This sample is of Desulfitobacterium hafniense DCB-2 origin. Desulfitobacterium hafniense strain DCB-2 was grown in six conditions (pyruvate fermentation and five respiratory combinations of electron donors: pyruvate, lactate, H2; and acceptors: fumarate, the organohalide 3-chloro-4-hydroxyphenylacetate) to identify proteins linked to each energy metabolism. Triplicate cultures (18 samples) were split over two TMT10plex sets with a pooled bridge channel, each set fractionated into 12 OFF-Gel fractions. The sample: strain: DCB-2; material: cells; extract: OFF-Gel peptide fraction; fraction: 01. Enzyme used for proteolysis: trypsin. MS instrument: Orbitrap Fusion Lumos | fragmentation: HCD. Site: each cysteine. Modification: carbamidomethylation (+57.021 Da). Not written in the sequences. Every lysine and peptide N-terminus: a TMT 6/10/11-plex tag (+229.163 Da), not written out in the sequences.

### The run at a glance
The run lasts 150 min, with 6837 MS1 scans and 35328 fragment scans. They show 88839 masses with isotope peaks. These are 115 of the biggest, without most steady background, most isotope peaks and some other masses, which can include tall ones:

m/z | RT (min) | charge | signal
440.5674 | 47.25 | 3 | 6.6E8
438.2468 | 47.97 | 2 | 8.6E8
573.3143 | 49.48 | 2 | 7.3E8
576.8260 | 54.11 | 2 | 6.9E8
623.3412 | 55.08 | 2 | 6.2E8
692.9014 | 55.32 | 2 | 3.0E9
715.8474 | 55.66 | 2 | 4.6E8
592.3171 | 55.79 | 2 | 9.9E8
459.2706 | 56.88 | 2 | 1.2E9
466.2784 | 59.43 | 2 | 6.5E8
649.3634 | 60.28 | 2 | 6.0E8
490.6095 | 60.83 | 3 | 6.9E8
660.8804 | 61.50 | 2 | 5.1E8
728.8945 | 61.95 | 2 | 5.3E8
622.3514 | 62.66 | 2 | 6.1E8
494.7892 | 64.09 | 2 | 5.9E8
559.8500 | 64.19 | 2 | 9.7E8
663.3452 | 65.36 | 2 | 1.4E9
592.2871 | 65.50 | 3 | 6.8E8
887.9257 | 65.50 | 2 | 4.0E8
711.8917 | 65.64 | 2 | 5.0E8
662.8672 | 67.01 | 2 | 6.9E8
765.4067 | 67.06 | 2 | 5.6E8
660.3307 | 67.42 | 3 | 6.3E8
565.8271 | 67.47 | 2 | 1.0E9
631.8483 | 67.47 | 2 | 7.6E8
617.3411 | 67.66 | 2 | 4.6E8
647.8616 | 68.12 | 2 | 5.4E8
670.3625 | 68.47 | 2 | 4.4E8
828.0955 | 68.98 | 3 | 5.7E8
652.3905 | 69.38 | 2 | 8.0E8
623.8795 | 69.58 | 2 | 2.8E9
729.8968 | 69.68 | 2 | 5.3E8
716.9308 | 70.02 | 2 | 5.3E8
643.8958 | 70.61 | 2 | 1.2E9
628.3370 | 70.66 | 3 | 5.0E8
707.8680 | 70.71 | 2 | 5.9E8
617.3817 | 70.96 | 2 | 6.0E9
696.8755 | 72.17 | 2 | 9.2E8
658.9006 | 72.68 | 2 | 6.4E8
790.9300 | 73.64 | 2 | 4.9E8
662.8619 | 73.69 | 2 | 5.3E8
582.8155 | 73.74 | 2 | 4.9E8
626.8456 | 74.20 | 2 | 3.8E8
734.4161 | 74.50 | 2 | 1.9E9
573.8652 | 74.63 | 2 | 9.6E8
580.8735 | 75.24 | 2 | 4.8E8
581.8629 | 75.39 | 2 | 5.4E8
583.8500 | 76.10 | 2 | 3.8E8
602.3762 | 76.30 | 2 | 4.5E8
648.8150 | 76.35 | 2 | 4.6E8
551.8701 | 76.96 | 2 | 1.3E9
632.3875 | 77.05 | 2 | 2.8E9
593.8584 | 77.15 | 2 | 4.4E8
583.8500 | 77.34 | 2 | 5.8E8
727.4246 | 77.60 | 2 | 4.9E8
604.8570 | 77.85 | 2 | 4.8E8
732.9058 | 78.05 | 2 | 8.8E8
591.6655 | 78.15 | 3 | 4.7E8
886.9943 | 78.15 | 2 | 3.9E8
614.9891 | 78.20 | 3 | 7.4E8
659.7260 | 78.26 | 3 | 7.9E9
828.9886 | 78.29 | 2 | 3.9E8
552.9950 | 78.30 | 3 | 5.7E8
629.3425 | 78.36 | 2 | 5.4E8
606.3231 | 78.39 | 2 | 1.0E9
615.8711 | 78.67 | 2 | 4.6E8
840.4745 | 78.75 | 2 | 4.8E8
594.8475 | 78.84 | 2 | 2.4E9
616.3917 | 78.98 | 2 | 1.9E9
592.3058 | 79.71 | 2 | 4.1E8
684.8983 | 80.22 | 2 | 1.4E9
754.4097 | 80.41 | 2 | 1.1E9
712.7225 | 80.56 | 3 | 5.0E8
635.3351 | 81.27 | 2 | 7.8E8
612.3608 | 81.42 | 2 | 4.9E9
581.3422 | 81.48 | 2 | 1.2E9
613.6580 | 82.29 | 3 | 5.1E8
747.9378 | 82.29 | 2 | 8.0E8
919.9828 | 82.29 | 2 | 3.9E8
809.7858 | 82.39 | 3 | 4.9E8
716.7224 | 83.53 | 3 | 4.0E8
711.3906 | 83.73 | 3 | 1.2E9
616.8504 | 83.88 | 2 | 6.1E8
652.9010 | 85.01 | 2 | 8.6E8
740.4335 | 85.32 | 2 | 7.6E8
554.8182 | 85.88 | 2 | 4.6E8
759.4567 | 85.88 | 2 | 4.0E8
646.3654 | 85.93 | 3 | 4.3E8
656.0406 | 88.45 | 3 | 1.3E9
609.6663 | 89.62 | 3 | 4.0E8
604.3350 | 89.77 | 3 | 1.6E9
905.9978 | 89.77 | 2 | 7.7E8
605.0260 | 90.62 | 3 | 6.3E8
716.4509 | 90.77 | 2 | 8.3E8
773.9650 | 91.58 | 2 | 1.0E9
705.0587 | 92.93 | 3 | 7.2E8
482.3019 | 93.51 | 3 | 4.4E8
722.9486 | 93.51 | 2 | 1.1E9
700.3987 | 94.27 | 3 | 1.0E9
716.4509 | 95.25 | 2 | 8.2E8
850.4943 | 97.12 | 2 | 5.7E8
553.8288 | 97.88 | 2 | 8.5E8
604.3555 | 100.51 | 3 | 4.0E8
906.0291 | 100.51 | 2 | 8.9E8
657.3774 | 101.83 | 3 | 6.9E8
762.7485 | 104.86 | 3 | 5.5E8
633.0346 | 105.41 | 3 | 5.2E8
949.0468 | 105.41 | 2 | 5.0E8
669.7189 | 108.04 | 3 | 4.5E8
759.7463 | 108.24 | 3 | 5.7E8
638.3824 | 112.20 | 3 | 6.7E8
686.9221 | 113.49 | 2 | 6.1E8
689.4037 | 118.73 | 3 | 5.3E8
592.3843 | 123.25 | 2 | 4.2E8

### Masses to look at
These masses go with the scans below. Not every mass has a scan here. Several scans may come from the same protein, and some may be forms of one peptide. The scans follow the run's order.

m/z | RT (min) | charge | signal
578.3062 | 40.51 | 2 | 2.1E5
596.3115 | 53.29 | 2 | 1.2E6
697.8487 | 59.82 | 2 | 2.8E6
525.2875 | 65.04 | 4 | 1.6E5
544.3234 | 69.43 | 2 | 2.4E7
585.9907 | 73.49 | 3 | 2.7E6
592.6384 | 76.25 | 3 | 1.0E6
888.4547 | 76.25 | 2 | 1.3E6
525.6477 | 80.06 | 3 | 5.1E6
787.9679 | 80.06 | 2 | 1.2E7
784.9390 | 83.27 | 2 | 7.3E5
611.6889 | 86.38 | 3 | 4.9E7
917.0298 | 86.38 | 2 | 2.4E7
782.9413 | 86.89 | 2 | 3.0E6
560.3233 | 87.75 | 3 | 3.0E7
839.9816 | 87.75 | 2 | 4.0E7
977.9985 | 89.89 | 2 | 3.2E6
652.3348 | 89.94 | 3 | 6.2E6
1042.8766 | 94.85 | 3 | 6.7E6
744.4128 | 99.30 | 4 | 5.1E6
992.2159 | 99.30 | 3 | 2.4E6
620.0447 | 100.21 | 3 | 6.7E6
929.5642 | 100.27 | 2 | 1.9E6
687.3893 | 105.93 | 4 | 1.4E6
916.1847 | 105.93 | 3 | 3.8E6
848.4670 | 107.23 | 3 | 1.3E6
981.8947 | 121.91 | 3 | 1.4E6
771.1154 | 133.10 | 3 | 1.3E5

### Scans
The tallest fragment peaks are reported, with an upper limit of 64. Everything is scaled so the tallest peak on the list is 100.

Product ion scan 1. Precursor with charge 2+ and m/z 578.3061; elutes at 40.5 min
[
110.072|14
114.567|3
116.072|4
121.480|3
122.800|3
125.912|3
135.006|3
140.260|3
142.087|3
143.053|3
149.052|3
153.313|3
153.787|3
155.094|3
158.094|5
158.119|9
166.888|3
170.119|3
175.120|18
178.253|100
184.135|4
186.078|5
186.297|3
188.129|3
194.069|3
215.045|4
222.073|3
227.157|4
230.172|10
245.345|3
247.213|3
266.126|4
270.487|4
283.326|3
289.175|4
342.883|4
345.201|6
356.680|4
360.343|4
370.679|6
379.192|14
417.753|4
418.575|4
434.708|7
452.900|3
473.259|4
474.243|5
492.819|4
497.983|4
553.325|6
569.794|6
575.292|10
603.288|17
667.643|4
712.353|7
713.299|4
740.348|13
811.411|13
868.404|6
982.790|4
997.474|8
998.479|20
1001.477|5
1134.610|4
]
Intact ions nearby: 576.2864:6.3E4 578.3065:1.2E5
Rank 1: DEEHQLR
Match confidence: 98%
Alternative assignments: n/a
Protein: ATPase AAA-2 domain protein (Dhaf_0389, B8G1T3)
Ions assigned: y1 = 175.120; b3 = 603.288; imm. H = 110.072; b4 = 740.348; y6 = 811.411; a3 = 575.292; cleaved tag = 230.172; b5(2+) = 434.708; a4 = 712.353; b1 = 345.201; b4(2+) = 370.679; y4 = 553.325; b5 = 868.404; precursor-17(2+) = 569.794; b2 = 474.243; y1-17 = 158.094

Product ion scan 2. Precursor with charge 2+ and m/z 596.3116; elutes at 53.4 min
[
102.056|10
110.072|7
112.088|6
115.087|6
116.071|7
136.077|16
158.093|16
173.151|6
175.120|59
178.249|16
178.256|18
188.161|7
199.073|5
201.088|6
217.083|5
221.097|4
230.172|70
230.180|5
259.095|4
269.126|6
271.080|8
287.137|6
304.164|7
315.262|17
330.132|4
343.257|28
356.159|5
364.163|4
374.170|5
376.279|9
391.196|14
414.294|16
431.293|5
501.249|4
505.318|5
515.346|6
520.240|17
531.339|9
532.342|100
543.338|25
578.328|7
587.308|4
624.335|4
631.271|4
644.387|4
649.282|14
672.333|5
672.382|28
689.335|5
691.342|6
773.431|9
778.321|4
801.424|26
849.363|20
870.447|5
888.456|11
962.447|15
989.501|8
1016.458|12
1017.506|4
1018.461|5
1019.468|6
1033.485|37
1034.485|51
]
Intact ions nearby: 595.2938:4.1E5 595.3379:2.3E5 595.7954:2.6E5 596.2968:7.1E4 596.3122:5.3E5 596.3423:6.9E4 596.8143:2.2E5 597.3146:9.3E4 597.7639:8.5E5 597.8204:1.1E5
Rank 1: LAQ(deam)EESER
Match confidence: 99%
Alternative assignments: n/a
Protein: ATPase AAA-2 domain protein (Dhaf_0389, B8G1T3)
Ions assigned: cleaved tag = 230.172; y1 = 175.120; b1 = 343.257; b4 = 672.382; b5 = 801.424; b3 = 543.338; y7 = 849.363; a1 = 315.262; y4 = 520.240; y1-17 = 158.093; b2 = 414.294; y3 = 391.196; y5 = 649.282; b6 = 888.456; imm. E = 102.056; a5 = 773.431; a7 = 989.501; y2 = 304.164; imm. R-17 = 112.088; a3 = 515.346; y2-17 = 287.137; y3-17 = 374.170; b6-18 = 870.447; y6 = 778.321; a4 = 644.387; precursor-18(2+) = 587.308; internal-AQ(deam)E = 330.132; y5-18 = 631.271; b7 = 1017.506

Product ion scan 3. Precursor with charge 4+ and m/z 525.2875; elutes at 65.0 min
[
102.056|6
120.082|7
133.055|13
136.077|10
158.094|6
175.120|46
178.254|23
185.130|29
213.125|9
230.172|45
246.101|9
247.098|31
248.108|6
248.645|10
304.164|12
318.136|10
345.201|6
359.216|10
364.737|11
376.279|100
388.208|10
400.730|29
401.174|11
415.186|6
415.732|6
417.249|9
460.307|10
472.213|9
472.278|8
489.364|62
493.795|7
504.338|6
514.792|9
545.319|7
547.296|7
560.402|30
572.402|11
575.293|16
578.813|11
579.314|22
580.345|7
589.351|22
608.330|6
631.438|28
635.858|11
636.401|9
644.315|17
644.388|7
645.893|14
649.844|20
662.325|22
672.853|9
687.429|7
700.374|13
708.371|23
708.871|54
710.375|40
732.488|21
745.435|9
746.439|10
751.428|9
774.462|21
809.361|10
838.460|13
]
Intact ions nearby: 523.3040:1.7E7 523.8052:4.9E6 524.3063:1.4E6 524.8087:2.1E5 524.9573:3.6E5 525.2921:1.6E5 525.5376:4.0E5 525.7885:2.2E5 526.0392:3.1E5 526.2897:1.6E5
Rank 1: EGRLDPVVGREDEIER
Match confidence: 70%
Alternative assignments: something unlisted 30%
Protein: ATPase AAA-2 domain protein (Dhaf_0389, B8G1T3), if the peptide is right
Ions assigned: y1 = 175.120; cleaved tag = 230.172; b5(2+) = 400.730; y11(2+) = 649.844; y2 = 304.164; b1 = 359.216; y3 = 417.249; imm. E = 102.056; y1-17 = 158.094

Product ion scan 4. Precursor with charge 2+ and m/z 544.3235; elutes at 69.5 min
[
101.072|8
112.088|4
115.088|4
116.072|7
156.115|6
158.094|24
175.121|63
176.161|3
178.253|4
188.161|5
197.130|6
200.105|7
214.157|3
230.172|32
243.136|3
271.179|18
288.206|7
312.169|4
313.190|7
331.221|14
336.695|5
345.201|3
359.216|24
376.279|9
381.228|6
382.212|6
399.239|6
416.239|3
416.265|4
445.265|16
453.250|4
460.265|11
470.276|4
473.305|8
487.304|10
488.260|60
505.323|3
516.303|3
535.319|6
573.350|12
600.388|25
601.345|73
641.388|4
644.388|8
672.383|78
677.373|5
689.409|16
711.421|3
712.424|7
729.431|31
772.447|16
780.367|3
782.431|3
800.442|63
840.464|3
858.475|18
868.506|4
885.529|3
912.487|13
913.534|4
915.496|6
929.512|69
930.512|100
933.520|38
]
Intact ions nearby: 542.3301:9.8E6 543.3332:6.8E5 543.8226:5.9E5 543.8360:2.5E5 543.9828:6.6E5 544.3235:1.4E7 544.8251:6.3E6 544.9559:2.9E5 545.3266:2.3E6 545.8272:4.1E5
Rank 1: EELAQLR
Match confidence: 99%
Alternative assignments: n/a
Protein: ATPase AAA-2 domain protein (Dhaf_0389, B8G1T3)
Ions assigned: b4 = 672.383; b3 = 601.345; b5 = 800.442; y1 = 175.121; b2 = 488.260; cleaved tag = 230.172; y6 = 729.431; y5 = 600.388; y1-17 = 158.094; b1 = 359.216; y2-17 = 271.179; a5 = 772.447; a1 = 331.221; a3 = 573.350; a2 = 460.265; y4 = 487.304; imm. Q = 101.072; a4 = 644.388; internal-AQ = 200.105; internal-LAQ = 313.190; y2 = 288.206; y3-17 = 399.239; precursor-18(2+) = 535.319; y3 = 416.265; b6 = 913.534; imm. R-17 = 112.088; y4-17 = 470.276; a6 = 885.529; y6-18 = 711.421; b5-18 = 782.431; internal-EL = 243.136

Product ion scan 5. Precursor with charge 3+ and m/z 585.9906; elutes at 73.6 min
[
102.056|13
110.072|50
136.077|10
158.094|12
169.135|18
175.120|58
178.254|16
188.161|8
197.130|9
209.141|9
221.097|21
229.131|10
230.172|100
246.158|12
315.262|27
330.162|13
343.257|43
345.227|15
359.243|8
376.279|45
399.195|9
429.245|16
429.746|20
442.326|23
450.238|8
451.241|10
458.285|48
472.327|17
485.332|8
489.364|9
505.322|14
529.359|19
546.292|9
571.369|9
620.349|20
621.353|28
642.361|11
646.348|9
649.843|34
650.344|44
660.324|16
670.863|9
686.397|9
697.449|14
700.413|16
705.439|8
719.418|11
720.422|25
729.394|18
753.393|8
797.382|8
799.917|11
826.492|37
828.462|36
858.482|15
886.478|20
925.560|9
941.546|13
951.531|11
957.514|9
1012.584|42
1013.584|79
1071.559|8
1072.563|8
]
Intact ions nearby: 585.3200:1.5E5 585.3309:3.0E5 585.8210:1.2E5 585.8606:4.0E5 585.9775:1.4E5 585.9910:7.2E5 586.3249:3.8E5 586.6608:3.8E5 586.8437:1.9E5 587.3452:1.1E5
Rank 1: LDPVVGREDEIER
Match confidence: 90%
Alternative assignments: n/a
Protein: ATPase AAA-2 domain protein (Dhaf_0389, B8G1T3)
Ions assigned: cleaved tag = 230.172; y1 = 175.120; b2 = 458.285; y11(2+)+i = 650.344; b1 = 343.257; y11(2+) = 649.843; a1 = 315.262; imm. E = 102.056; y1-17 = 158.094; y4 = 546.292

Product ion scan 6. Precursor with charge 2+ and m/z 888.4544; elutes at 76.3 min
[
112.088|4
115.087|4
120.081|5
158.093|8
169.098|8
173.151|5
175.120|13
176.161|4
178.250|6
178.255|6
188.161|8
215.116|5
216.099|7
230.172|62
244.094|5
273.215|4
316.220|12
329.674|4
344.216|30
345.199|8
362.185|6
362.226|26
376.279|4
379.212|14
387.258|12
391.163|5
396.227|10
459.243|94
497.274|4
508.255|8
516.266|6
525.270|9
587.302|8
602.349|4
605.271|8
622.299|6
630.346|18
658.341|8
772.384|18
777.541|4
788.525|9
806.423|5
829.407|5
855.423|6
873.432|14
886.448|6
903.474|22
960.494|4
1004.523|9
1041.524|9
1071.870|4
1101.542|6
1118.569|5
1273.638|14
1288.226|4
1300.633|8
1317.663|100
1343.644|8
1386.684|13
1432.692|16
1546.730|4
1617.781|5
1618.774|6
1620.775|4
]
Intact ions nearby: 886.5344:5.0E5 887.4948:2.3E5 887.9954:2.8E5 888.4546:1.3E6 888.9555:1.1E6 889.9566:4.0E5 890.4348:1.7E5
Rank 1: NN(deam)GAANTPALNEFGR
Match confidence: 99%
Alternative assignments: n/a
Protein: ATPase AAA-2 domain protein (Dhaf_0389, B8G1T3)
Ions assigned: y13 = 1317.663; b2 = 459.243; cleaved tag = 230.172; b1 = 344.216; y8 = 903.474; a5 = 630.346; b6 = 772.384; y14 = 1432.692; b7 = 873.432; y3 = 379.212; y1 = 175.120; a1 = 316.220; internal-PALN = 396.227; b9 = 1041.524; internal-PALNE = 525.270; y9 = 1004.523; b5 = 658.341; internal-PA = 169.098; y1-17 = 158.093; y4 = 508.255; y5-17 = 605.271; b4 = 587.302; y13-17 = 1300.633; internal-NT = 216.099; y10-17 = 1101.542; b7-18 = 855.423; y5 = 622.299; y8-17 = 886.448; b3 = 516.266; y3-17 = 362.185; internal-NEF = 391.163; y10 = 1118.569; imm. F = 120.081; y2-17 = 215.116; internal-NE = 244.094; y7 = 806.423; imm. R-17 = 112.088

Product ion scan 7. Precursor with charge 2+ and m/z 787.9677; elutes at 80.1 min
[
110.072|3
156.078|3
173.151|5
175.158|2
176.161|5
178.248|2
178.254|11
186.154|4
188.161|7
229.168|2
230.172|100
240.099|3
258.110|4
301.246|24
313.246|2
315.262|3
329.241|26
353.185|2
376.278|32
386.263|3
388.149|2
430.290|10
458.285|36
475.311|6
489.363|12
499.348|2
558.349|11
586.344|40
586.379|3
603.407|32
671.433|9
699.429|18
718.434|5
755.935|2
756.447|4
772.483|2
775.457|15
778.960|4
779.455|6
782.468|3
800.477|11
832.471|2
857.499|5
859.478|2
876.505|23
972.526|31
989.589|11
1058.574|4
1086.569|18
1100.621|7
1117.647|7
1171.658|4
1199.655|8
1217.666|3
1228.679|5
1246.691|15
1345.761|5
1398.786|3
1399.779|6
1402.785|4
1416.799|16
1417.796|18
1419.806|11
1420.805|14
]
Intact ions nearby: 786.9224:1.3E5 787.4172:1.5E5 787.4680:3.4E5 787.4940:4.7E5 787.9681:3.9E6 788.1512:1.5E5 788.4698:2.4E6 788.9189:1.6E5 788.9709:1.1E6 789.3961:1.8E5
Rank 1: VEQLTGDNLK
Match confidence: 99%
Alternative assignments: n/a
Protein: Cell shape-determining protein MreC (Dhaf_4350, B8FVF3)
Ions assigned: cleaved tag = 230.172; b3 = 586.344; b2 = 458.285; y1 = 376.278; y3 = 603.407; b7 = 972.526; b1 = 329.241; a1 = 301.246; y6 = 876.505; b4 = 699.429; b8 = 1086.569; y5 = 775.457; y9 = 1246.691; y2 = 489.363; y7 = 989.589; b5 = 800.477; a3 = 558.349; a2 = 430.290; a4 = 671.433; b9 = 1199.655; y8 = 1117.647; y8-17 = 1100.621; precursor-17(2+) = 779.455; y9-18 = 1228.679; b6 = 857.499; y4 = 718.434; a9 = 1171.658; internal-EQ = 258.110; a8 = 1058.574; precursor-18(2+) = 778.960; b5-18 = 782.468; internal-EQ-18 = 240.099; y3-17 = 586.379; y6-17 = 859.478; a5 = 772.483; internal-TGDN = 388.149

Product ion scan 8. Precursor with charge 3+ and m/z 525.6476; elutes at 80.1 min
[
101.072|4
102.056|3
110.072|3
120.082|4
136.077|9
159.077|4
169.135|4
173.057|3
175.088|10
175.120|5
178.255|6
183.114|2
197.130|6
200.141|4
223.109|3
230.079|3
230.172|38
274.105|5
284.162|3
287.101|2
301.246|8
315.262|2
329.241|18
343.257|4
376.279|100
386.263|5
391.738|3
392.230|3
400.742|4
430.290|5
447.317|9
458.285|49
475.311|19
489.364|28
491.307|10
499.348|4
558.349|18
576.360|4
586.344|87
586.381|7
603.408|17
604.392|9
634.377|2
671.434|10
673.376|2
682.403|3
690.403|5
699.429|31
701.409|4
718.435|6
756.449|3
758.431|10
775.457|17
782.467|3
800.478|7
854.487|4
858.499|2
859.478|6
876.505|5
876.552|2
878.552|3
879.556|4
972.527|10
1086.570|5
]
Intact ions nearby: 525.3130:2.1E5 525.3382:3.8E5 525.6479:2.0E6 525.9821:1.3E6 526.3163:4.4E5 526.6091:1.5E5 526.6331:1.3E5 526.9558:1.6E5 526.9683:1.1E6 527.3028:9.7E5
Same neutral mass as scan 7, at another charge and at about the same time. The peaks in common include that scan's b7, b8, y1, y2, y3, y4, y5 and y6.
Rank 1: VEQLTGDNLK
Match confidence: 99%
Alternative assignments: n/a
Protein: Cell shape-determining protein MreC (Dhaf_4350, B8FVF3)
Ions assigned: y1 = 376.279; b3 = 586.344; b2 = 458.285; cleaved tag = 230.172; b4 = 699.429; y2 = 489.364; a3 = 558.349; b1 = 329.241; y3 = 603.408; y5 = 775.457; b7 = 972.527; y5-17 = 758.431; a4 = 671.434; a1 = 301.246; b5 = 800.478; y3-17 = 586.381; y6-17 = 859.478; y4 = 718.435; b8 = 1086.570; y6 = 876.505; a2 = 430.290; internal-TGD = 274.105; internal-TG = 159.077; y4-17 = 701.409; imm. Q = 101.072; internal-DN = 230.079; b5-18 = 782.467; imm. E = 102.056; b4-17 = 682.403; internal-GD = 173.057; y6-18 = 858.499; internal-GDN = 287.101

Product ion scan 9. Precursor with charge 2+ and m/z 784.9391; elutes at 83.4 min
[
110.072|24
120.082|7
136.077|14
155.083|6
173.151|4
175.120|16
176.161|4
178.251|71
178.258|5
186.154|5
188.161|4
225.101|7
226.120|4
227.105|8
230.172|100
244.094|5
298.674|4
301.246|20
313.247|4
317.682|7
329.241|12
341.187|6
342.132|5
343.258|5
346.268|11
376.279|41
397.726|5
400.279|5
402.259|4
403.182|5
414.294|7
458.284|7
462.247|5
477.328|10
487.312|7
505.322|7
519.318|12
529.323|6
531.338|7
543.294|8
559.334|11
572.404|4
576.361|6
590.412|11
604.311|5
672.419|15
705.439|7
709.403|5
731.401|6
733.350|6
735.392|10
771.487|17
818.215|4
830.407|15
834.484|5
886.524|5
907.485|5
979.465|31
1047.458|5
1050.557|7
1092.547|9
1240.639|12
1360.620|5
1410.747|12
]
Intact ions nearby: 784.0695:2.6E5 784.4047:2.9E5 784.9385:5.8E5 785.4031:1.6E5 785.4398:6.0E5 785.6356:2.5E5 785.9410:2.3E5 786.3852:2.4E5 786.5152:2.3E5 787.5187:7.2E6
Rank 1: VW(kyn)SEEDLTK
Match confidence: 90%
Alternative assignments: n/a
Protein: cysteine-S-conjugate beta-lyase (Dhaf_4223, B8FUG0)
Ions assigned: cleaved tag = 230.172; y1 = 376.279; b6 = 979.465; a1 = 301.246; b1 = 329.241; y8 = 1240.639; b2 = 519.318; y3 = 590.412; y2 = 477.328; b4 = 735.392; b7 = 1092.547; y7 = 1050.557; y4 = 705.439; y5 = 834.484; y3-18 = 572.404

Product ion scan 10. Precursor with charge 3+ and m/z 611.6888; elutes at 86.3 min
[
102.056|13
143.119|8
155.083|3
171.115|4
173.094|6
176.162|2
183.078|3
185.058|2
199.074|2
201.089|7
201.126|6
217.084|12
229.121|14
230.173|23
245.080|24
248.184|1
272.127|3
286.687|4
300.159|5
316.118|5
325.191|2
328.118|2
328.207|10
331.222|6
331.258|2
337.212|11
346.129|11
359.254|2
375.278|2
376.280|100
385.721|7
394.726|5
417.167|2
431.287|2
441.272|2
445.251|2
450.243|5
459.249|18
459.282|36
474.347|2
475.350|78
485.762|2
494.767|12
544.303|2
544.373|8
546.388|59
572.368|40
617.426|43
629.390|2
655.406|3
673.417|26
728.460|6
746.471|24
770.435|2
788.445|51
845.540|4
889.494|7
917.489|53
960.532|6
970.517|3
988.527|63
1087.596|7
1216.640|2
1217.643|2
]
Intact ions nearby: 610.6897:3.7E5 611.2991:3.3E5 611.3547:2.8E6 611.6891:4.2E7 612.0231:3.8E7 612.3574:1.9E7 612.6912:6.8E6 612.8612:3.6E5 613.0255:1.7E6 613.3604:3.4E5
Rank 1: TQITDEAVEAAVK
Match confidence: 99%
Alternative assignments: n/a
Protein: ATPase AAA-2 domain protein (Dhaf_0389, B8G1T3)
Ions assigned: y1 = 376.280; y2 = 475.350; b7 = 988.527; y3 = 546.388; b6 = 917.489; b5 = 788.445; y4 = 617.426; b3 = 572.368; b2 = 459.282; b4 = 673.417; y5 = 746.471; internal-DE = 245.080; cleaved tag = 230.173; internal-VE = 229.121; imm. E = 102.056; internal-TD = 217.084; internal-TDE = 346.129; a3 = 544.373; internal-AV-28 = 143.119; a6 = 889.494; internal-EA = 201.089; b8 = 1087.596; b1 = 331.222; internal-EA-28 = 173.094; a7 = 960.532; y5-18 = 728.460; internal-VE-28 = 201.126; internal-EAV = 300.159; internal-DEA = 316.118; internal-AV = 171.115; y6 = 845.540; b4-18 = 655.406; internal-EA-18 = 183.078; b7-18 = 970.517; internal-EAA = 272.127; a2 = 431.287; internal-TDE-18 = 328.118; b5-18 = 770.435; internal-TDEA = 417.167; b2-18 = 441.272; y1-17 = 359.254; internal-TD-18 = 199.074; b9+i = 1217.643; b9 = 1216.640

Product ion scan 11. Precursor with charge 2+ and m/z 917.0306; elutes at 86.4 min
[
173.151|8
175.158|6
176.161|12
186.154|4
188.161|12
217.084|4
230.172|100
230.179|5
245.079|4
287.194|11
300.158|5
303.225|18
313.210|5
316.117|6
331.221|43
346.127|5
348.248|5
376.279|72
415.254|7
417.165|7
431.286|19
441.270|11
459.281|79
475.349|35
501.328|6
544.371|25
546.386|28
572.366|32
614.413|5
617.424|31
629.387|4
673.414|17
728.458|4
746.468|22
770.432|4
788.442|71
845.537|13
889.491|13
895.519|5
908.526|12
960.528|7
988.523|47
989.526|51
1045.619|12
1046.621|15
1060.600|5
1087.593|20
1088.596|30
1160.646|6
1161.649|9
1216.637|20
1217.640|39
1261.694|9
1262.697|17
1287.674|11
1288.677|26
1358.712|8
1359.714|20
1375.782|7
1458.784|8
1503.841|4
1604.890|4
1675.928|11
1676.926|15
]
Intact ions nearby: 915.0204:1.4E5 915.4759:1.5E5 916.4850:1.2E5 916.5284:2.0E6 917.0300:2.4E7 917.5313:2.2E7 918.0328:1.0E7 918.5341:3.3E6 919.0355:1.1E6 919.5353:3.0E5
The same neutral mass as scan 10, in a different charge state and at about the same time. The peaks in common include scan 10's b8, b9, y1, y2, y3, y4, y5 and y6.
Rank 1: TQITDEAVEAAVK
Match confidence: 99%
Alternative assignments: n/a
Protein: ATPase AAA-2 domain protein (Dhaf_0389, B8G1T3)
Ions assigned: cleaved tag = 230.172; b2 = 459.281; y1 = 376.279; b5 = 788.442; b7+i = 989.526; b7 = 988.523; b1 = 331.221; y2 = 475.349; b3 = 572.366; y4 = 617.424; y3 = 546.386; a3 = 544.371; y5 = 746.468; b8 = 1087.593; b9 = 1216.637; a2 = 431.286; a1 = 303.225; b4 = 673.414; y8+i = 1046.621; y6 = 845.537; y8 = 1045.619; b10 = 1287.674; b2-18 = 441.270; y10 = 1261.694; b11 = 1358.712; internal-TDEA = 417.165; a7 = 960.528; y9 = 1160.646; internal-DEA = 316.117; internal-EAV = 300.158; internal-TDE = 346.127; b5-18 = 770.432; internal-DE = 245.079; y5-18 = 728.458; internal-TD = 217.084

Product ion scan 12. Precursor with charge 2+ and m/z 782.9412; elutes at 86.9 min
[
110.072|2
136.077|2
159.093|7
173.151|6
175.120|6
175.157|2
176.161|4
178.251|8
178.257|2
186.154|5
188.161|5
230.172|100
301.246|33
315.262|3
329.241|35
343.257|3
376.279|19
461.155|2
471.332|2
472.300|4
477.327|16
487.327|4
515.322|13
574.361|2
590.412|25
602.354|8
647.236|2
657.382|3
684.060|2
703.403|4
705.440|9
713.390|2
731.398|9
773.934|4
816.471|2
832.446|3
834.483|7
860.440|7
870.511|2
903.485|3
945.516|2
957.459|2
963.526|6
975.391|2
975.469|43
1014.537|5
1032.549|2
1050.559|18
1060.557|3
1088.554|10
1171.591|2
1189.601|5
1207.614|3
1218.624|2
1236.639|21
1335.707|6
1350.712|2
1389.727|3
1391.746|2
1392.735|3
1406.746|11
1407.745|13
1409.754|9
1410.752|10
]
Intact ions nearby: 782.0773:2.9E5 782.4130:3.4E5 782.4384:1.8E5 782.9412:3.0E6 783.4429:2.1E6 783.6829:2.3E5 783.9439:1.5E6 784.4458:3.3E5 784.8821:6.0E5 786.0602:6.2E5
Compared with scan 9, the neutral mass is about 4.00 Da lighter. The peaks in common include scan 9's b1, y1, y2, y3, y4, y5 and y7. Shifted by that mass: that scan's b2 to 515.322, b4 to 731.398, b6 to 975.469, b7 to 1088.554, y8 to 1236.639.
Rank 1: VWSEEDLTK
Match confidence: 99%
Alternative assignments: n/a
Protein: cysteine-S-conjugate beta-lyase (Dhaf_4223, B8FUG0)
Ions assigned: cleaved tag = 230.172; b6 = 975.469; b1 = 329.241; a1 = 301.246; y3 = 590.412; y8 = 1236.639; y1 = 376.279; y7 = 1050.559; y2 = 477.327; b2 = 515.322; b7 = 1088.554; b4 = 731.398; y4 = 705.440; b3 = 602.354; y5 = 834.483; imm. W = 159.093; b5 = 860.440; y6 = 963.526; b8 = 1189.601; a4 = 703.403; a2 = 487.327; precursor-18(2+) = 773.934; a5 = 832.446; a7 = 1060.557; y6-18 = 945.516; y8-18 = 1218.624; internal-SEED = 461.155; b6-18 = 957.459; a3 = 574.361; b8-18 = 1171.591; y7-18 = 1032.549; y5-18 = 816.471; b4-18 = 713.390

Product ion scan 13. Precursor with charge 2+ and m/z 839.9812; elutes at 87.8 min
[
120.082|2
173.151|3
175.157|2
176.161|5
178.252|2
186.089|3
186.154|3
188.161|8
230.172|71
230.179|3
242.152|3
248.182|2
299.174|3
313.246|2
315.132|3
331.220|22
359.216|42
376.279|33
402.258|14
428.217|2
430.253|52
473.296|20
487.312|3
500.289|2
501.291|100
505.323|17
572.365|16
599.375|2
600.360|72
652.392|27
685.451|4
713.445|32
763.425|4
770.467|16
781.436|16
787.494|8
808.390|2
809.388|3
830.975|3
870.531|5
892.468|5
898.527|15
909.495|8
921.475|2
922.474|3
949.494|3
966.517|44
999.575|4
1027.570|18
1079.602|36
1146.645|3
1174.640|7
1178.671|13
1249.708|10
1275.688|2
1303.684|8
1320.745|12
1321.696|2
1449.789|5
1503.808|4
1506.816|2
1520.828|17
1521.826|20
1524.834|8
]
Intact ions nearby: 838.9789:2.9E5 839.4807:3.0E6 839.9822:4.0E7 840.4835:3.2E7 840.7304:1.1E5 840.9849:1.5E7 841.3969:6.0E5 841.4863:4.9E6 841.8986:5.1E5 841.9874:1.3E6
Rank 1: EAAVLGQEFEK
Match confidence: 99%
Alternative assignments: n/a
Protein: ATPase AAA-2 domain protein (Dhaf_0389, B8G1T3)
Ions assigned: b3 = 501.291; b4 = 600.360; cleaved tag = 230.172; b2 = 430.253; y6 = 966.517; b1 = 359.216; y7 = 1079.602; y1 = 376.279; b5 = 713.445; y3 = 652.392; a1 = 331.220; a3 = 473.296; b8 = 1027.570; y2 = 505.323; b6 = 770.467; a4 = 572.365; y4 = 781.436; b7 = 898.527; a2 = 402.258; y8 = 1178.671; y10 = 1320.745; y9 = 1249.708; b10 = 1303.684; y5 = 909.495; b9 = 1174.640; y5-17 = 892.468; a7 = 870.531; y4-18 = 763.425; a8 = 999.575; a5 = 685.451; internal-GQE = 315.132; precursor-18(2+) = 830.975; y6-17 = 949.494; internal-LGQ = 299.174; internal-GQ = 186.089; a9 = 1146.645; y2-18 = 487.312; internal-AAV = 242.152; a10 = 1275.688; internal-LGQE = 428.217; imm. F = 120.082

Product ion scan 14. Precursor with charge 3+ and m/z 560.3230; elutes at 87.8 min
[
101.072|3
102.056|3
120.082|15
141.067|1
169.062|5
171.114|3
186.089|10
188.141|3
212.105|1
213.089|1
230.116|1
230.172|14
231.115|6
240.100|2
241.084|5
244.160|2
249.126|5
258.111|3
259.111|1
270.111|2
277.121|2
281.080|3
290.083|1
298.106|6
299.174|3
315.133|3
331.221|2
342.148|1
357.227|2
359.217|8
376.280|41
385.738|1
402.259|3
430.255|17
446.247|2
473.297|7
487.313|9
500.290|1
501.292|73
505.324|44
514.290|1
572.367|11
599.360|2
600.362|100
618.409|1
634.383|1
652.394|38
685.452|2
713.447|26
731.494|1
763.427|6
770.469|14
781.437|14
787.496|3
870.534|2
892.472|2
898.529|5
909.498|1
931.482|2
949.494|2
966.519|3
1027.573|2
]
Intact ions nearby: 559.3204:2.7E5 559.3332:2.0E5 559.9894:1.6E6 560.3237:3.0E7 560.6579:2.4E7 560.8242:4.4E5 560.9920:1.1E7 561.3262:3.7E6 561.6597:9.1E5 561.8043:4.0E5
Same neutral mass as scan 13, in a different charge state and at about the same time. The peaks in common include that scan's b7, b8, y1, y2, y3, y4, y5 and y6.
Rank 1: EAAVLGQEFEK
Match confidence: 99%
Alternative assignments: n/a
Protein: ATPase AAA-2 domain protein (Dhaf_0389, B8G1T3)
Ions assigned: b4 = 600.362; b3 = 501.292; y2 = 505.324; y1 = 376.280; y3 = 652.394; b5 = 713.447; b2 = 430.255; imm. F = 120.082; y4 = 781.437; b6 = 770.469; cleaved tag = 230.172; a4 = 572.367; internal-GQ = 186.089; y2-18 = 487.313; b1 = 359.217; a3 = 473.297; y4-18 = 763.427; b7 = 898.529; internal-EF-28 = 249.126; internal-AV = 171.114; internal-LGQ = 299.174; internal-QE = 258.111; internal-GQE = 315.133; imm. Q = 101.072; y6 = 966.519; a2 = 402.259; imm. E = 102.056; b8 = 1027.573; a5 = 685.452; y5-18(2+) = 446.247; internal-EF = 277.121; a1 = 331.221; internal-QE-18 = 240.100; y6-17 = 949.494; y2-18(2+) = 244.160; y5-17 = 892.472; a7 = 870.534; internal-QE-28 = 230.116; y5 = 909.498; y3-18 = 634.383; internal-EF-18 = 259.111

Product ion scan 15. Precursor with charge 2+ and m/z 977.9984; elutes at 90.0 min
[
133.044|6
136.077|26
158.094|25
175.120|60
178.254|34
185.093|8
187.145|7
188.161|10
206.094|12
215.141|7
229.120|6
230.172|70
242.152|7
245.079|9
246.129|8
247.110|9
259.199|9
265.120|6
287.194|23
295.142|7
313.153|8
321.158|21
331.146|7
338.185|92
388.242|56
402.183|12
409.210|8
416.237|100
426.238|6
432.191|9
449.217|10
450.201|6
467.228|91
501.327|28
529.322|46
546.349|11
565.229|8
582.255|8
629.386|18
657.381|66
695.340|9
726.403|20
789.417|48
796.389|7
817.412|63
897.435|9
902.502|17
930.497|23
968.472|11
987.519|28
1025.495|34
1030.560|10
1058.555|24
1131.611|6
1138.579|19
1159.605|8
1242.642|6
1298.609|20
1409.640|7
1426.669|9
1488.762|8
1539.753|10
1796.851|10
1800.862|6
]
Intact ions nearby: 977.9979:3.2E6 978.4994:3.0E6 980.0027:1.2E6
Rank 1: GELQCIGATTLDEYR
Match confidence: 99%
Alternative assignments: n/a
Protein: ATPase AAA-2 domain protein (Dhaf_0389, B8G1T3)
Ions assigned: b2 = 416.237; y2 = 338.185; y3 = 467.228; cleaved tag = 230.172; b4 = 657.381; b5 = 817.412; y1 = 175.120; a2 = 388.242; a5 = 789.417; b3 = 529.322; y9 = 1025.495; a3 = 501.327; b7 = 987.519; imm. Y = 136.077; y1-17 = 158.094; b8 = 1058.555; b6 = 930.497; b1 = 287.194; y2-17 = 321.158; y11 = 1298.609; y10 = 1138.579; a4 = 629.386; a6 = 902.502; internal-LQC = 402.183; y8 = 968.472; y7(2+) = 449.217; y13 = 1539.753; a8 = 1030.560; y5 = 695.340; y7 = 897.435; internal-DE = 245.079; y12 = 1426.669; a1 = 259.199; b12 = 1488.762; y4 = 582.255; b9 = 1159.605; y4-17 = 565.229; internal-LQ = 242.152; internal-TL = 215.141; internal-CIG = 331.146; y12-17 = 1409.640; internal-TL-28 = 187.145; y6 = 796.389; internal-LD = 229.120; y3-17 = 450.201; b10-18 = 1242.642; a9 = 1131.611; imm. C(cam) = 133.044

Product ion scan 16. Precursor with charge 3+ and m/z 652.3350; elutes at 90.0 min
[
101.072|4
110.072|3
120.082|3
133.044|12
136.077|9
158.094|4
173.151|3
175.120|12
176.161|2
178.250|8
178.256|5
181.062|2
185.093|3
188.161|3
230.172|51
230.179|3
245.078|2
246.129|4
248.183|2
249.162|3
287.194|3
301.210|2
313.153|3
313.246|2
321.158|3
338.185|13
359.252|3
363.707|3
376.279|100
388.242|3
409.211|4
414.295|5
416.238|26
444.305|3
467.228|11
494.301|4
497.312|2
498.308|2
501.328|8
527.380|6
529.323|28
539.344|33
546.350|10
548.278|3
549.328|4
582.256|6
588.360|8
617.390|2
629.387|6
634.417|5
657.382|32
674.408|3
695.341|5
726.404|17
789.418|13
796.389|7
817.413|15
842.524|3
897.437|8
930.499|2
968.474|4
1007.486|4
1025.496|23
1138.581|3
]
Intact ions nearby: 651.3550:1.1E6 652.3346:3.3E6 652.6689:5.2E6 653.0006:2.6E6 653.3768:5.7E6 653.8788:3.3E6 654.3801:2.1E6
Same neutral mass as scan 15, in a different charge state and at about the same time. The peaks in common include scan 15's y3, y4, y5, y6, y7, y8, y9 and y10.
Rank 1: GELQCIGATTLDEYR
Match confidence: 99%
Alternative assignments: n/a
Protein: ATPase AAA-2 domain protein (Dhaf_0389, B8G1T3)
Ions assigned: cleaved tag = 230.172; b4 = 657.382; b3 = 529.323; b2 = 416.238; y9 = 1025.496; b5 = 817.413; y2 = 338.185; a5 = 789.418; imm. C(cam) = 133.044; y1 = 175.120; y3 = 467.228; imm. Y = 136.077; a3 = 501.328; y7 = 897.437; y6 = 796.389; y4 = 582.256; a4 = 629.387; y5 = 695.341; y9-18 = 1007.486; y8 = 968.474; y1-17 = 158.094; imm. Q = 101.072; a2 = 388.242; y2-17 = 321.158; y10 = 1138.581; b1 = 287.194; b6 = 930.499

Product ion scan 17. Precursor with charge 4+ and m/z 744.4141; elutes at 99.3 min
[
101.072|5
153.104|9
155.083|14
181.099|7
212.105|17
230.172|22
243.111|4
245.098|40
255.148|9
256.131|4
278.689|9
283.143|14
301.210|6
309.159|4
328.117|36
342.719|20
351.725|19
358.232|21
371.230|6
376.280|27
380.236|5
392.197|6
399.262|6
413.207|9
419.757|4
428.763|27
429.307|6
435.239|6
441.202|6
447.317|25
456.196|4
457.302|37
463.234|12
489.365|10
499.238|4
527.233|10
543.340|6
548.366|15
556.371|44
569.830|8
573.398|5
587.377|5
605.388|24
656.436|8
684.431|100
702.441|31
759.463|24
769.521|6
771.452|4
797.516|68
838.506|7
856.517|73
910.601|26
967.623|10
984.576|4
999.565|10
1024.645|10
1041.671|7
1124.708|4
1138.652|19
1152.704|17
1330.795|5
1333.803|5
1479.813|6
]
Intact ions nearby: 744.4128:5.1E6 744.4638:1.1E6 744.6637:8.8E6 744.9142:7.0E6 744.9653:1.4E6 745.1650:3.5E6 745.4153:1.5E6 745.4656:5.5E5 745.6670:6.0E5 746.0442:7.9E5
Rank 1: QVVQLLGGQPDDIPM(ox)PGGAPGPGTAK
Match confidence: 99%
Alternative assignments: n/a
Protein: ATPase AAA-2 domain protein (Dhaf_0389, B8G1T3)
Ions assigned: b4 = 684.431; y7 = 856.517; b5 = 797.516; b3 = 556.371; internal-PM(ox) = 245.098; b2 = 457.302; internal-PDD = 328.117; y5 = 702.441; y1 = 376.280; y7(2+) = 428.763; b6 = 910.601; y2 = 447.317; y4 = 605.388; y6 = 759.463; cleaved tag = 230.172; b1 = 358.232; y5-18(2+) = 342.719; y11 = 1138.652; y5(2+) = 351.725; b9 = 1152.704; internal-PGG = 212.105; y3 = 548.366; internal-GQP = 283.143; internal-PG = 155.083; b8 = 1024.645; internal-PM(ox)PGGA = 527.233; b7 = 967.623; y11(2+) = 569.830; a4 = 656.436; y7-18 = 838.506; a5 = 769.521; internal-PDDI = 441.202; a2 = 429.307; b12 = 1479.813; y6-18(2+) = 371.230; imm. Q = 101.072; y6(2+) = 380.236; y4-18 = 587.377; internal-PGT = 256.131; y7-18(2+) = 419.757; y9 = 984.576; internal-GGQ = 243.111; internal-PM(ox)PGG = 456.196; internal-PGPG = 309.159; a9 = 1124.708

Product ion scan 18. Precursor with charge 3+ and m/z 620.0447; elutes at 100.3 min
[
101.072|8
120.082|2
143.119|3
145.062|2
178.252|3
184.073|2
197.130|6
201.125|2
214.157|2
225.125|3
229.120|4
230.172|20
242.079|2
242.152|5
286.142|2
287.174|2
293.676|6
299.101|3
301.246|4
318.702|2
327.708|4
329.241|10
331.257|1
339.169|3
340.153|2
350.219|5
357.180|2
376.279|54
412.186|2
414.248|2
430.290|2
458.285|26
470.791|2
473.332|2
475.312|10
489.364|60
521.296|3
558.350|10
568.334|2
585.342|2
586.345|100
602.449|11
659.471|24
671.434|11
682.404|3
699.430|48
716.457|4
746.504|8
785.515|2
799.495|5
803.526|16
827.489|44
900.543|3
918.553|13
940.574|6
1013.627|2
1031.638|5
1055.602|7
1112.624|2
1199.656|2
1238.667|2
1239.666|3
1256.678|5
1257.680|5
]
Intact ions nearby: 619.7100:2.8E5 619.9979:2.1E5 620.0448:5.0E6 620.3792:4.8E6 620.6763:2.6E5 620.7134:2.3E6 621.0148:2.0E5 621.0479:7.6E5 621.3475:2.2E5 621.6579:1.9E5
Rank 1: VEQIQLDGSGLLK
Match confidence: 99%
Alternative assignments: n/a
Protein: Cell shape-determining protein MreC (Dhaf_4350, B8FVF3)
Ions assigned: b3 = 586.345; y2 = 489.364; y1 = 376.279; b4 = 699.430; b5 = 827.489; b2 = 458.285; y4 = 659.471; cleaved tag = 230.172; y6 = 803.526; y7 = 918.553; a4 = 671.434; y3 = 602.449; a3 = 558.350; b1 = 329.241; imm. Q = 101.072; y5 = 746.504; b7 = 1055.602; b6 = 940.574; a5 = 799.495; y8 = 1031.638; b10+i = 1257.680; internal-QI = 242.152; b10 = 1256.678; a1 = 301.246; internal-LD = 229.120; y7-18 = 900.543; b10-18+i = 1239.666; b4-17 = 682.404; b10-18 = 1238.667; a2 = 430.290; internal-LDG = 286.142; internal-QLD = 357.180; y6-18 = 785.515; internal-QI-28 = 214.157; b3-18 = 568.334; y8-18 = 1013.627; b8 = 1112.624; internal-LD-28 = 201.125; internal-GS = 145.062; b9 = 1199.656

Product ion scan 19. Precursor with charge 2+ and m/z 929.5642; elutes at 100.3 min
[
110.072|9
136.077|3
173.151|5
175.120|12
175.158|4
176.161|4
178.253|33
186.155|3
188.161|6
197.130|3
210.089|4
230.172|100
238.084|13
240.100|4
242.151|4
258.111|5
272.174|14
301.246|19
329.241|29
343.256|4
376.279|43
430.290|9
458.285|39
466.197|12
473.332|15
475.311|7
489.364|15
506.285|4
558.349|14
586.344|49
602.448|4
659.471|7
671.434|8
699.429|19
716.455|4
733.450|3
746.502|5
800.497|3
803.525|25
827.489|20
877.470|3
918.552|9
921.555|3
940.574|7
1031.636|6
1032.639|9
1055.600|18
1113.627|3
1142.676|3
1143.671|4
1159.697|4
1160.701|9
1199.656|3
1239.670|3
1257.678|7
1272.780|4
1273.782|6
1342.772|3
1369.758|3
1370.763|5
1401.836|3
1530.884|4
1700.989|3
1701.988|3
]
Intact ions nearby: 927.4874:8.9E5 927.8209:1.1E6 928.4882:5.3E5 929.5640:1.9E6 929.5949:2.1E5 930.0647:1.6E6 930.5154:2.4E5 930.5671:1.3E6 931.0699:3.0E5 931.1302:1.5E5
Same neutral mass as scan 18, at another charge and at about the same time. Recurring here: scan 18's y1, y2, y3, y4, y5, y6, y7 and y8.
Rank 1: VEQIQLDGSGLLK
Match confidence: 99%
Alternative assignments: n/a
Protein: Cell shape-determining protein MreC (Dhaf_4350, B8FVF3)
Ions assigned: cleaved tag = 230.172; b3 = 586.344; y1 = 376.279; b2 = 458.285; b1 = 329.241; y6 = 803.525; b5 = 827.489; a1 = 301.246; b4 = 699.429; b7 = 1055.600; y2 = 489.364; a3 = 558.349; y7 = 918.552; a2 = 430.290; a4 = 671.434; b6 = 940.574; y4 = 659.471; y8 = 1031.636; y5 = 746.502; internal-EQ = 258.111; internal-QI = 242.151; y9-17+i = 1143.671; y9 = 1159.697; y3 = 602.448; internal-EQ-18 = 240.100; y10 = 1272.780; y9-17 = 1142.676; b9 = 1199.656; b11 = 1369.758

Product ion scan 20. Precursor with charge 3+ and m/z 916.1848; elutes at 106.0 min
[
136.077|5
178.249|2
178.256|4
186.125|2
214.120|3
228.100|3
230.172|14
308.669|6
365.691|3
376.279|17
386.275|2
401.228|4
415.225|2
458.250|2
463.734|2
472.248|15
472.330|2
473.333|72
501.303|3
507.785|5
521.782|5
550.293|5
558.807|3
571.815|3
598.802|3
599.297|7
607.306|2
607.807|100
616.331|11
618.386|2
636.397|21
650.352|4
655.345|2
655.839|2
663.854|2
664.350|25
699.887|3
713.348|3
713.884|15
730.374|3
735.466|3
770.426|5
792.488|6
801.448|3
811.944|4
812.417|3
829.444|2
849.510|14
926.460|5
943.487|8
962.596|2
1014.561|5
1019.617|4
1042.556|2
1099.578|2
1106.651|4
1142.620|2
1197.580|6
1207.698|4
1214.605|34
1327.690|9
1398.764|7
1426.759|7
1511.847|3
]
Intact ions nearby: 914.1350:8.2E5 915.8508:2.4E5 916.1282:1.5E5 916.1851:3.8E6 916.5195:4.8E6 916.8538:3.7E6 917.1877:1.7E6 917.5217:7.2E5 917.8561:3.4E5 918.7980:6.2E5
Rank 1: RDDNVNVGDLVLTSGLGGVYPK
Match confidence: 99%
Alternative assignments: n/a
Protein: Cell shape-determining protein MreC (Dhaf_4350, B8FVF3)
Ions assigned: b9(2+) = 607.807; y2 = 473.333; b9 = 1214.605; b10(2+) = 664.350; y3 = 636.397; y1 = 376.279; b11(2+) = 713.884; b6(2+) = 472.248; cleaved tag = 230.172; y6 = 849.510; b3 = 616.331; b10 = 1327.690; b6 = 943.487; a11 = 1398.764; b11 = 1426.759; b9-17 = 1197.580; y5 = 792.488; b3(2+) = 308.669; a7 = 1014.561; b12(2+) = 770.426; imm. Y = 136.077; b7(2+) = 521.782; b6-17 = 926.460; b8(2+) = 550.293; y9 = 1106.651; y10 = 1207.698; y8 = 1019.617; b13-18(2+) = 811.944; b9-18(2+) = 598.802; a5 = 801.448; b4-17 = 713.348; b4 = 730.374; b4(2+) = 365.691; b2 = 501.303; y4 = 735.466; internal-NV = 214.120; b5-17 = 812.417; b8 = 1099.578; y3-18 = 618.386; b7 = 1042.556; b5(2+) = 415.225; b5 = 829.444; y7 = 962.596; b6-17(2+) = 463.734; internal-NV-28 = 186.125; b10-17(2+) = 655.839; b10-18(2+) = 655.345; b1 = 386.275

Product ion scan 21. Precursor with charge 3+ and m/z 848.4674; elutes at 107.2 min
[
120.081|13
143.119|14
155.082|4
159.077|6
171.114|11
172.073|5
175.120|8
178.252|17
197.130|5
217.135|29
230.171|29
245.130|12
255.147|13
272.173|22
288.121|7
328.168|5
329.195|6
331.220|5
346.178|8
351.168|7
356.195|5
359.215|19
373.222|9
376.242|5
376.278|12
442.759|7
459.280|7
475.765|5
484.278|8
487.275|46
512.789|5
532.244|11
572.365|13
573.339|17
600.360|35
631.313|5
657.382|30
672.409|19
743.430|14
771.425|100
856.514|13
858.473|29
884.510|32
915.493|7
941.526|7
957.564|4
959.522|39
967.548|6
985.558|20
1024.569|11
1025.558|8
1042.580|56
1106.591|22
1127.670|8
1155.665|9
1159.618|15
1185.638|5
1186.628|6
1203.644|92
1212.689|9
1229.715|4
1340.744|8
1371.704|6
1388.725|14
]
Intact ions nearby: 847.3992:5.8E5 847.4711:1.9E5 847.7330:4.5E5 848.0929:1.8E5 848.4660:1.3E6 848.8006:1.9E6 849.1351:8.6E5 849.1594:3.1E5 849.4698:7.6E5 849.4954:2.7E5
Rank 1: EQIGNLTGIGQPFTGEVSLTPR
Match confidence: 99%
Alternative assignments: n/a
Protein: ATPase AAA-2 domain protein (Dhaf_0389, B8G1T3)
Ions assigned: b5 = 771.425; y11 = 1203.644; b8 = 1042.580; b2 = 487.275; y9 = 959.522; b3 = 600.360; b6 = 884.510; b4 = 657.382; cleaved tag = 230.171; internal-PF-28 = 217.135; y8 = 858.473; y10 = 1106.591; y2 = 272.173; b7 = 985.558; b1 = 359.215; y6 = 672.409; y5 = 573.339; y13 = 1388.725; a5 = 743.430; internal-IG-28 = 143.119; y2-17 = 255.147; imm. F = 120.081; a6 = 856.514; a3 = 572.365; internal-PF = 245.130; b8-18 = 1024.569; internal-PFTGE = 532.244; internal-IG = 171.114; b10 = 1212.689; b9 = 1155.665; y3 = 373.222; b8-17 = 1025.558; b11 = 1340.744; a9 = 1127.670; internal-PFT = 346.178; y1 = 175.120; internal-TGE = 288.121; a2 = 459.280; y13-17 = 1371.704; b7-18 = 967.548; internal-TG = 159.077; y11-17 = 1186.628; internal-PFT-18 = 328.168; internal-GN = 172.073; internal-PFTGEV = 631.313; a1 = 331.220; y11-18 = 1185.638; y3-17 = 356.195; a7 = 957.564

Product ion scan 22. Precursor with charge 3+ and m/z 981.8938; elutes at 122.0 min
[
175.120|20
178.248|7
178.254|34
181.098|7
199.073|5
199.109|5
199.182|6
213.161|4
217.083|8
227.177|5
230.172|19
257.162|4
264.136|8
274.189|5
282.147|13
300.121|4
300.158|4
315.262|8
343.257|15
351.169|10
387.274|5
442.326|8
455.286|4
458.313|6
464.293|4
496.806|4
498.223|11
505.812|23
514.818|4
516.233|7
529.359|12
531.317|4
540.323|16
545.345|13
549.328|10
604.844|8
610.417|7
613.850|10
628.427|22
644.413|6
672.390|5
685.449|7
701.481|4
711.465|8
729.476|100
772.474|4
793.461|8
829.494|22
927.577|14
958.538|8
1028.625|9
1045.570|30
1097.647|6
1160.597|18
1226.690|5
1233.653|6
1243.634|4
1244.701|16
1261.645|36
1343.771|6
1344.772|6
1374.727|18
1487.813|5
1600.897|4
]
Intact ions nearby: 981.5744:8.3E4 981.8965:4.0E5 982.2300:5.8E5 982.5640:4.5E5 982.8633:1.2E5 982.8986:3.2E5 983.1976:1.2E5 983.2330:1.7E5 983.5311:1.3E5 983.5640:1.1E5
Rank 1: IVSVTPTTSEVLLITDSEGQVSALVR
Match confidence: 99%
Alternative assignments: n/a
Protein: Cell shape-determining protein MreC (Dhaf_4350, B8FVF3)
Ions assigned: b5 = 729.476; y12 = 1261.645; y10 = 1045.570; b4 = 628.427; y8 = 829.494; y1 = 175.120; cleaved tag = 230.172; y13 = 1374.727; y11 = 1160.597; b10 = 1244.701; b1 = 343.257; b7 = 927.577; y5 = 545.345; internal-TPT-18 = 282.147; b3 = 529.359; b8 = 1028.625; a1 = 315.262; b2 = 442.326; y9 = 958.538; b5-18 = 711.465; internal-SE = 217.083; b4-18 = 610.417; internal-TP-18 = 181.098; internal-PTTSE = 516.233; internal-LL-28 = 199.182; y6 = 644.413; b11+i = 1344.772; b9-18 = 1097.647; b11 = 1343.771; y4 = 458.313; y14 = 1487.813; internal-SE-18 = 199.073; y2 = 274.189; internal-TP = 199.109; y3 = 387.274; internal-LL = 227.177; b10-18 = 1226.690; internal-TPT = 300.158; y2-17 = 257.162; internal-EVLL = 455.286; a5 = 701.481; y15 = 1600.897; y7 = 772.474; y12-18 = 1243.634; internal-VL = 213.161

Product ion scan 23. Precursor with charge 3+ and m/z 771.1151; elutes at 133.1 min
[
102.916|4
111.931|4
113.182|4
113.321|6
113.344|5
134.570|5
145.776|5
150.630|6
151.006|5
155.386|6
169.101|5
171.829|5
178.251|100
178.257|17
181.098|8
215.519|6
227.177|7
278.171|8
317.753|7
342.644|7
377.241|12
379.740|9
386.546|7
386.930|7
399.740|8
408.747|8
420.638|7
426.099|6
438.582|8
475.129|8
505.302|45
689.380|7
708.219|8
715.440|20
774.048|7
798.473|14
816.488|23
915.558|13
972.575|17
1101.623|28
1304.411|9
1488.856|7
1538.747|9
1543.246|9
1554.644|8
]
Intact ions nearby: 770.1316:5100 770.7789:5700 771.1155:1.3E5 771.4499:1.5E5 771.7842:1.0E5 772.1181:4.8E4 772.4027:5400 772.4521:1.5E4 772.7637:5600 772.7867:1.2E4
Rank 1: FQPITVGEPTVEQAVQILL
Match confidence: 90%
Alternative assignments: n/a
Protein: ATPase AAA-2 domain protein (Dhaf_0389, B8G1T3)
Ions assigned: b2 = 505.302; b8 = 1101.623; b5 = 816.488; b4 = 715.440; b7 = 972.575; b5-18 = 798.473; b6 = 915.558; b1 = 377.241; y2-18 = 227.177

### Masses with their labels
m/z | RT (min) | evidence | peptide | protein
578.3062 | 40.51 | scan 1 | DEEHQLR | ATPase AAA-2 domain protein (B8G1T3)
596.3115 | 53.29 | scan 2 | LAQ(deam)EESER | ATPase AAA-2 domain protein (B8G1T3)
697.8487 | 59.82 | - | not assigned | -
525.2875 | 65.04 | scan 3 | EGRLDPVVGREDEIER (uncertain) | ATPase AAA-2 domain protein (B8G1T3), if the peptide is right
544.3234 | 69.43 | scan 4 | EELAQLR | ATPase AAA-2 domain protein (B8G1T3)
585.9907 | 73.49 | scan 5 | LDPVVGREDEIER | ATPase AAA-2 domain protein (B8G1T3)
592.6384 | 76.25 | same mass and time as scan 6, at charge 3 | NN(deam)GAANTPALNEFGR | ATPase AAA-2 domain protein (B8G1T3)
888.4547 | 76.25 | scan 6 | NN(deam)GAANTPALNEFGR | ATPase AAA-2 domain protein (B8G1T3)
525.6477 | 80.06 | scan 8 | VEQLTGDNLK | Cell shape-determining protein MreC (B8FVF3)
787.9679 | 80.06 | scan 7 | VEQLTGDNLK | Cell shape-determining protein MreC (B8FVF3)
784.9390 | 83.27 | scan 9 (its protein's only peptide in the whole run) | VW(kyn)SEEDLTK | cysteine-S-conjugate beta-lyase (B8FUG0) (rests on one peptide)
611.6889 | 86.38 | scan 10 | TQITDEAVEAAVK | ATPase AAA-2 domain protein (B8G1T3)
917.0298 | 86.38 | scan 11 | TQITDEAVEAAVK | ATPase AAA-2 domain protein (B8G1T3)
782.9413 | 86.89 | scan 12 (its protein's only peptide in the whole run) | VWSEEDLTK | cysteine-S-conjugate beta-lyase (B8FUG0) (rests on one peptide)
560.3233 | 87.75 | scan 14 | EAAVLGQEFEK | ATPase AAA-2 domain protein (B8G1T3)
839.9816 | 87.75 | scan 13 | EAAVLGQEFEK | ATPase AAA-2 domain protein (B8G1T3)
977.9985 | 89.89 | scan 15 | GELQCIGATTLDEYR | ATPase AAA-2 domain protein (B8G1T3)
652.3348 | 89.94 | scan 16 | GELQCIGATTLDEYR | ATPase AAA-2 domain protein (B8G1T3)
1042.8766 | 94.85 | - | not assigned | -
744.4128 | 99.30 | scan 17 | QVVQLLGGQPDDIPM(ox)PGGAPGPGTAK | ATPase AAA-2 domain protein (B8G1T3)
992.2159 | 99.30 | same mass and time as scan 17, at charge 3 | QVVQLLGGQPDDIPM(ox)PGGAPGPGTAK | ATPase AAA-2 domain protein (B8G1T3)
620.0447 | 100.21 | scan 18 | VEQIQLDGSGLLK | Cell shape-determining protein MreC (B8FVF3)
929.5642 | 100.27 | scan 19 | VEQIQLDGSGLLK | Cell shape-determining protein MreC (B8FVF3)
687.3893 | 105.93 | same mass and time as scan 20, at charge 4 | RDDNVNVGDLVLTSGLGGVYPK | Cell shape-determining protein MreC (B8FVF3)
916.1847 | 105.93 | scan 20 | RDDNVNVGDLVLTSGLGGVYPK | Cell shape-determining protein MreC (B8FVF3)
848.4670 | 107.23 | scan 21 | EQIGNLTGIGQPFTGEVSLTPR | ATPase AAA-2 domain protein (B8G1T3)
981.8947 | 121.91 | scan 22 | IVSVTPTTSEVLLITDSEGQVSALVR | Cell shape-determining protein MreC (B8FVF3)
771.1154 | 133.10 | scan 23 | FQPITVGEPTVEQAVQILL | ATPase AAA-2 domain protein (B8G1T3)

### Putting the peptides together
- Scans 1, 2, 4, 5, 6, 10, 11, 13, 14, 15, 16, 17, 21 and 23: 11 peptides of ATPase AAA-2 domain protein (Dhaf_0389, B8G1T3). These scans cover residues 61-82, 136-176, 187-199, 315-329, 342-360, 372-384, 436-446, 452-465 and 499-506 of its 826 residues. Scan 3 may belong here too.
- Scans 7, 8, 18, 19, 20 and 22: 4 peptides of Cell shape-determining protein MreC (Dhaf_4350, B8FVF3). These scans cover residues 84-93, 165-190, 223-244 and 251-263 of its 288 residues.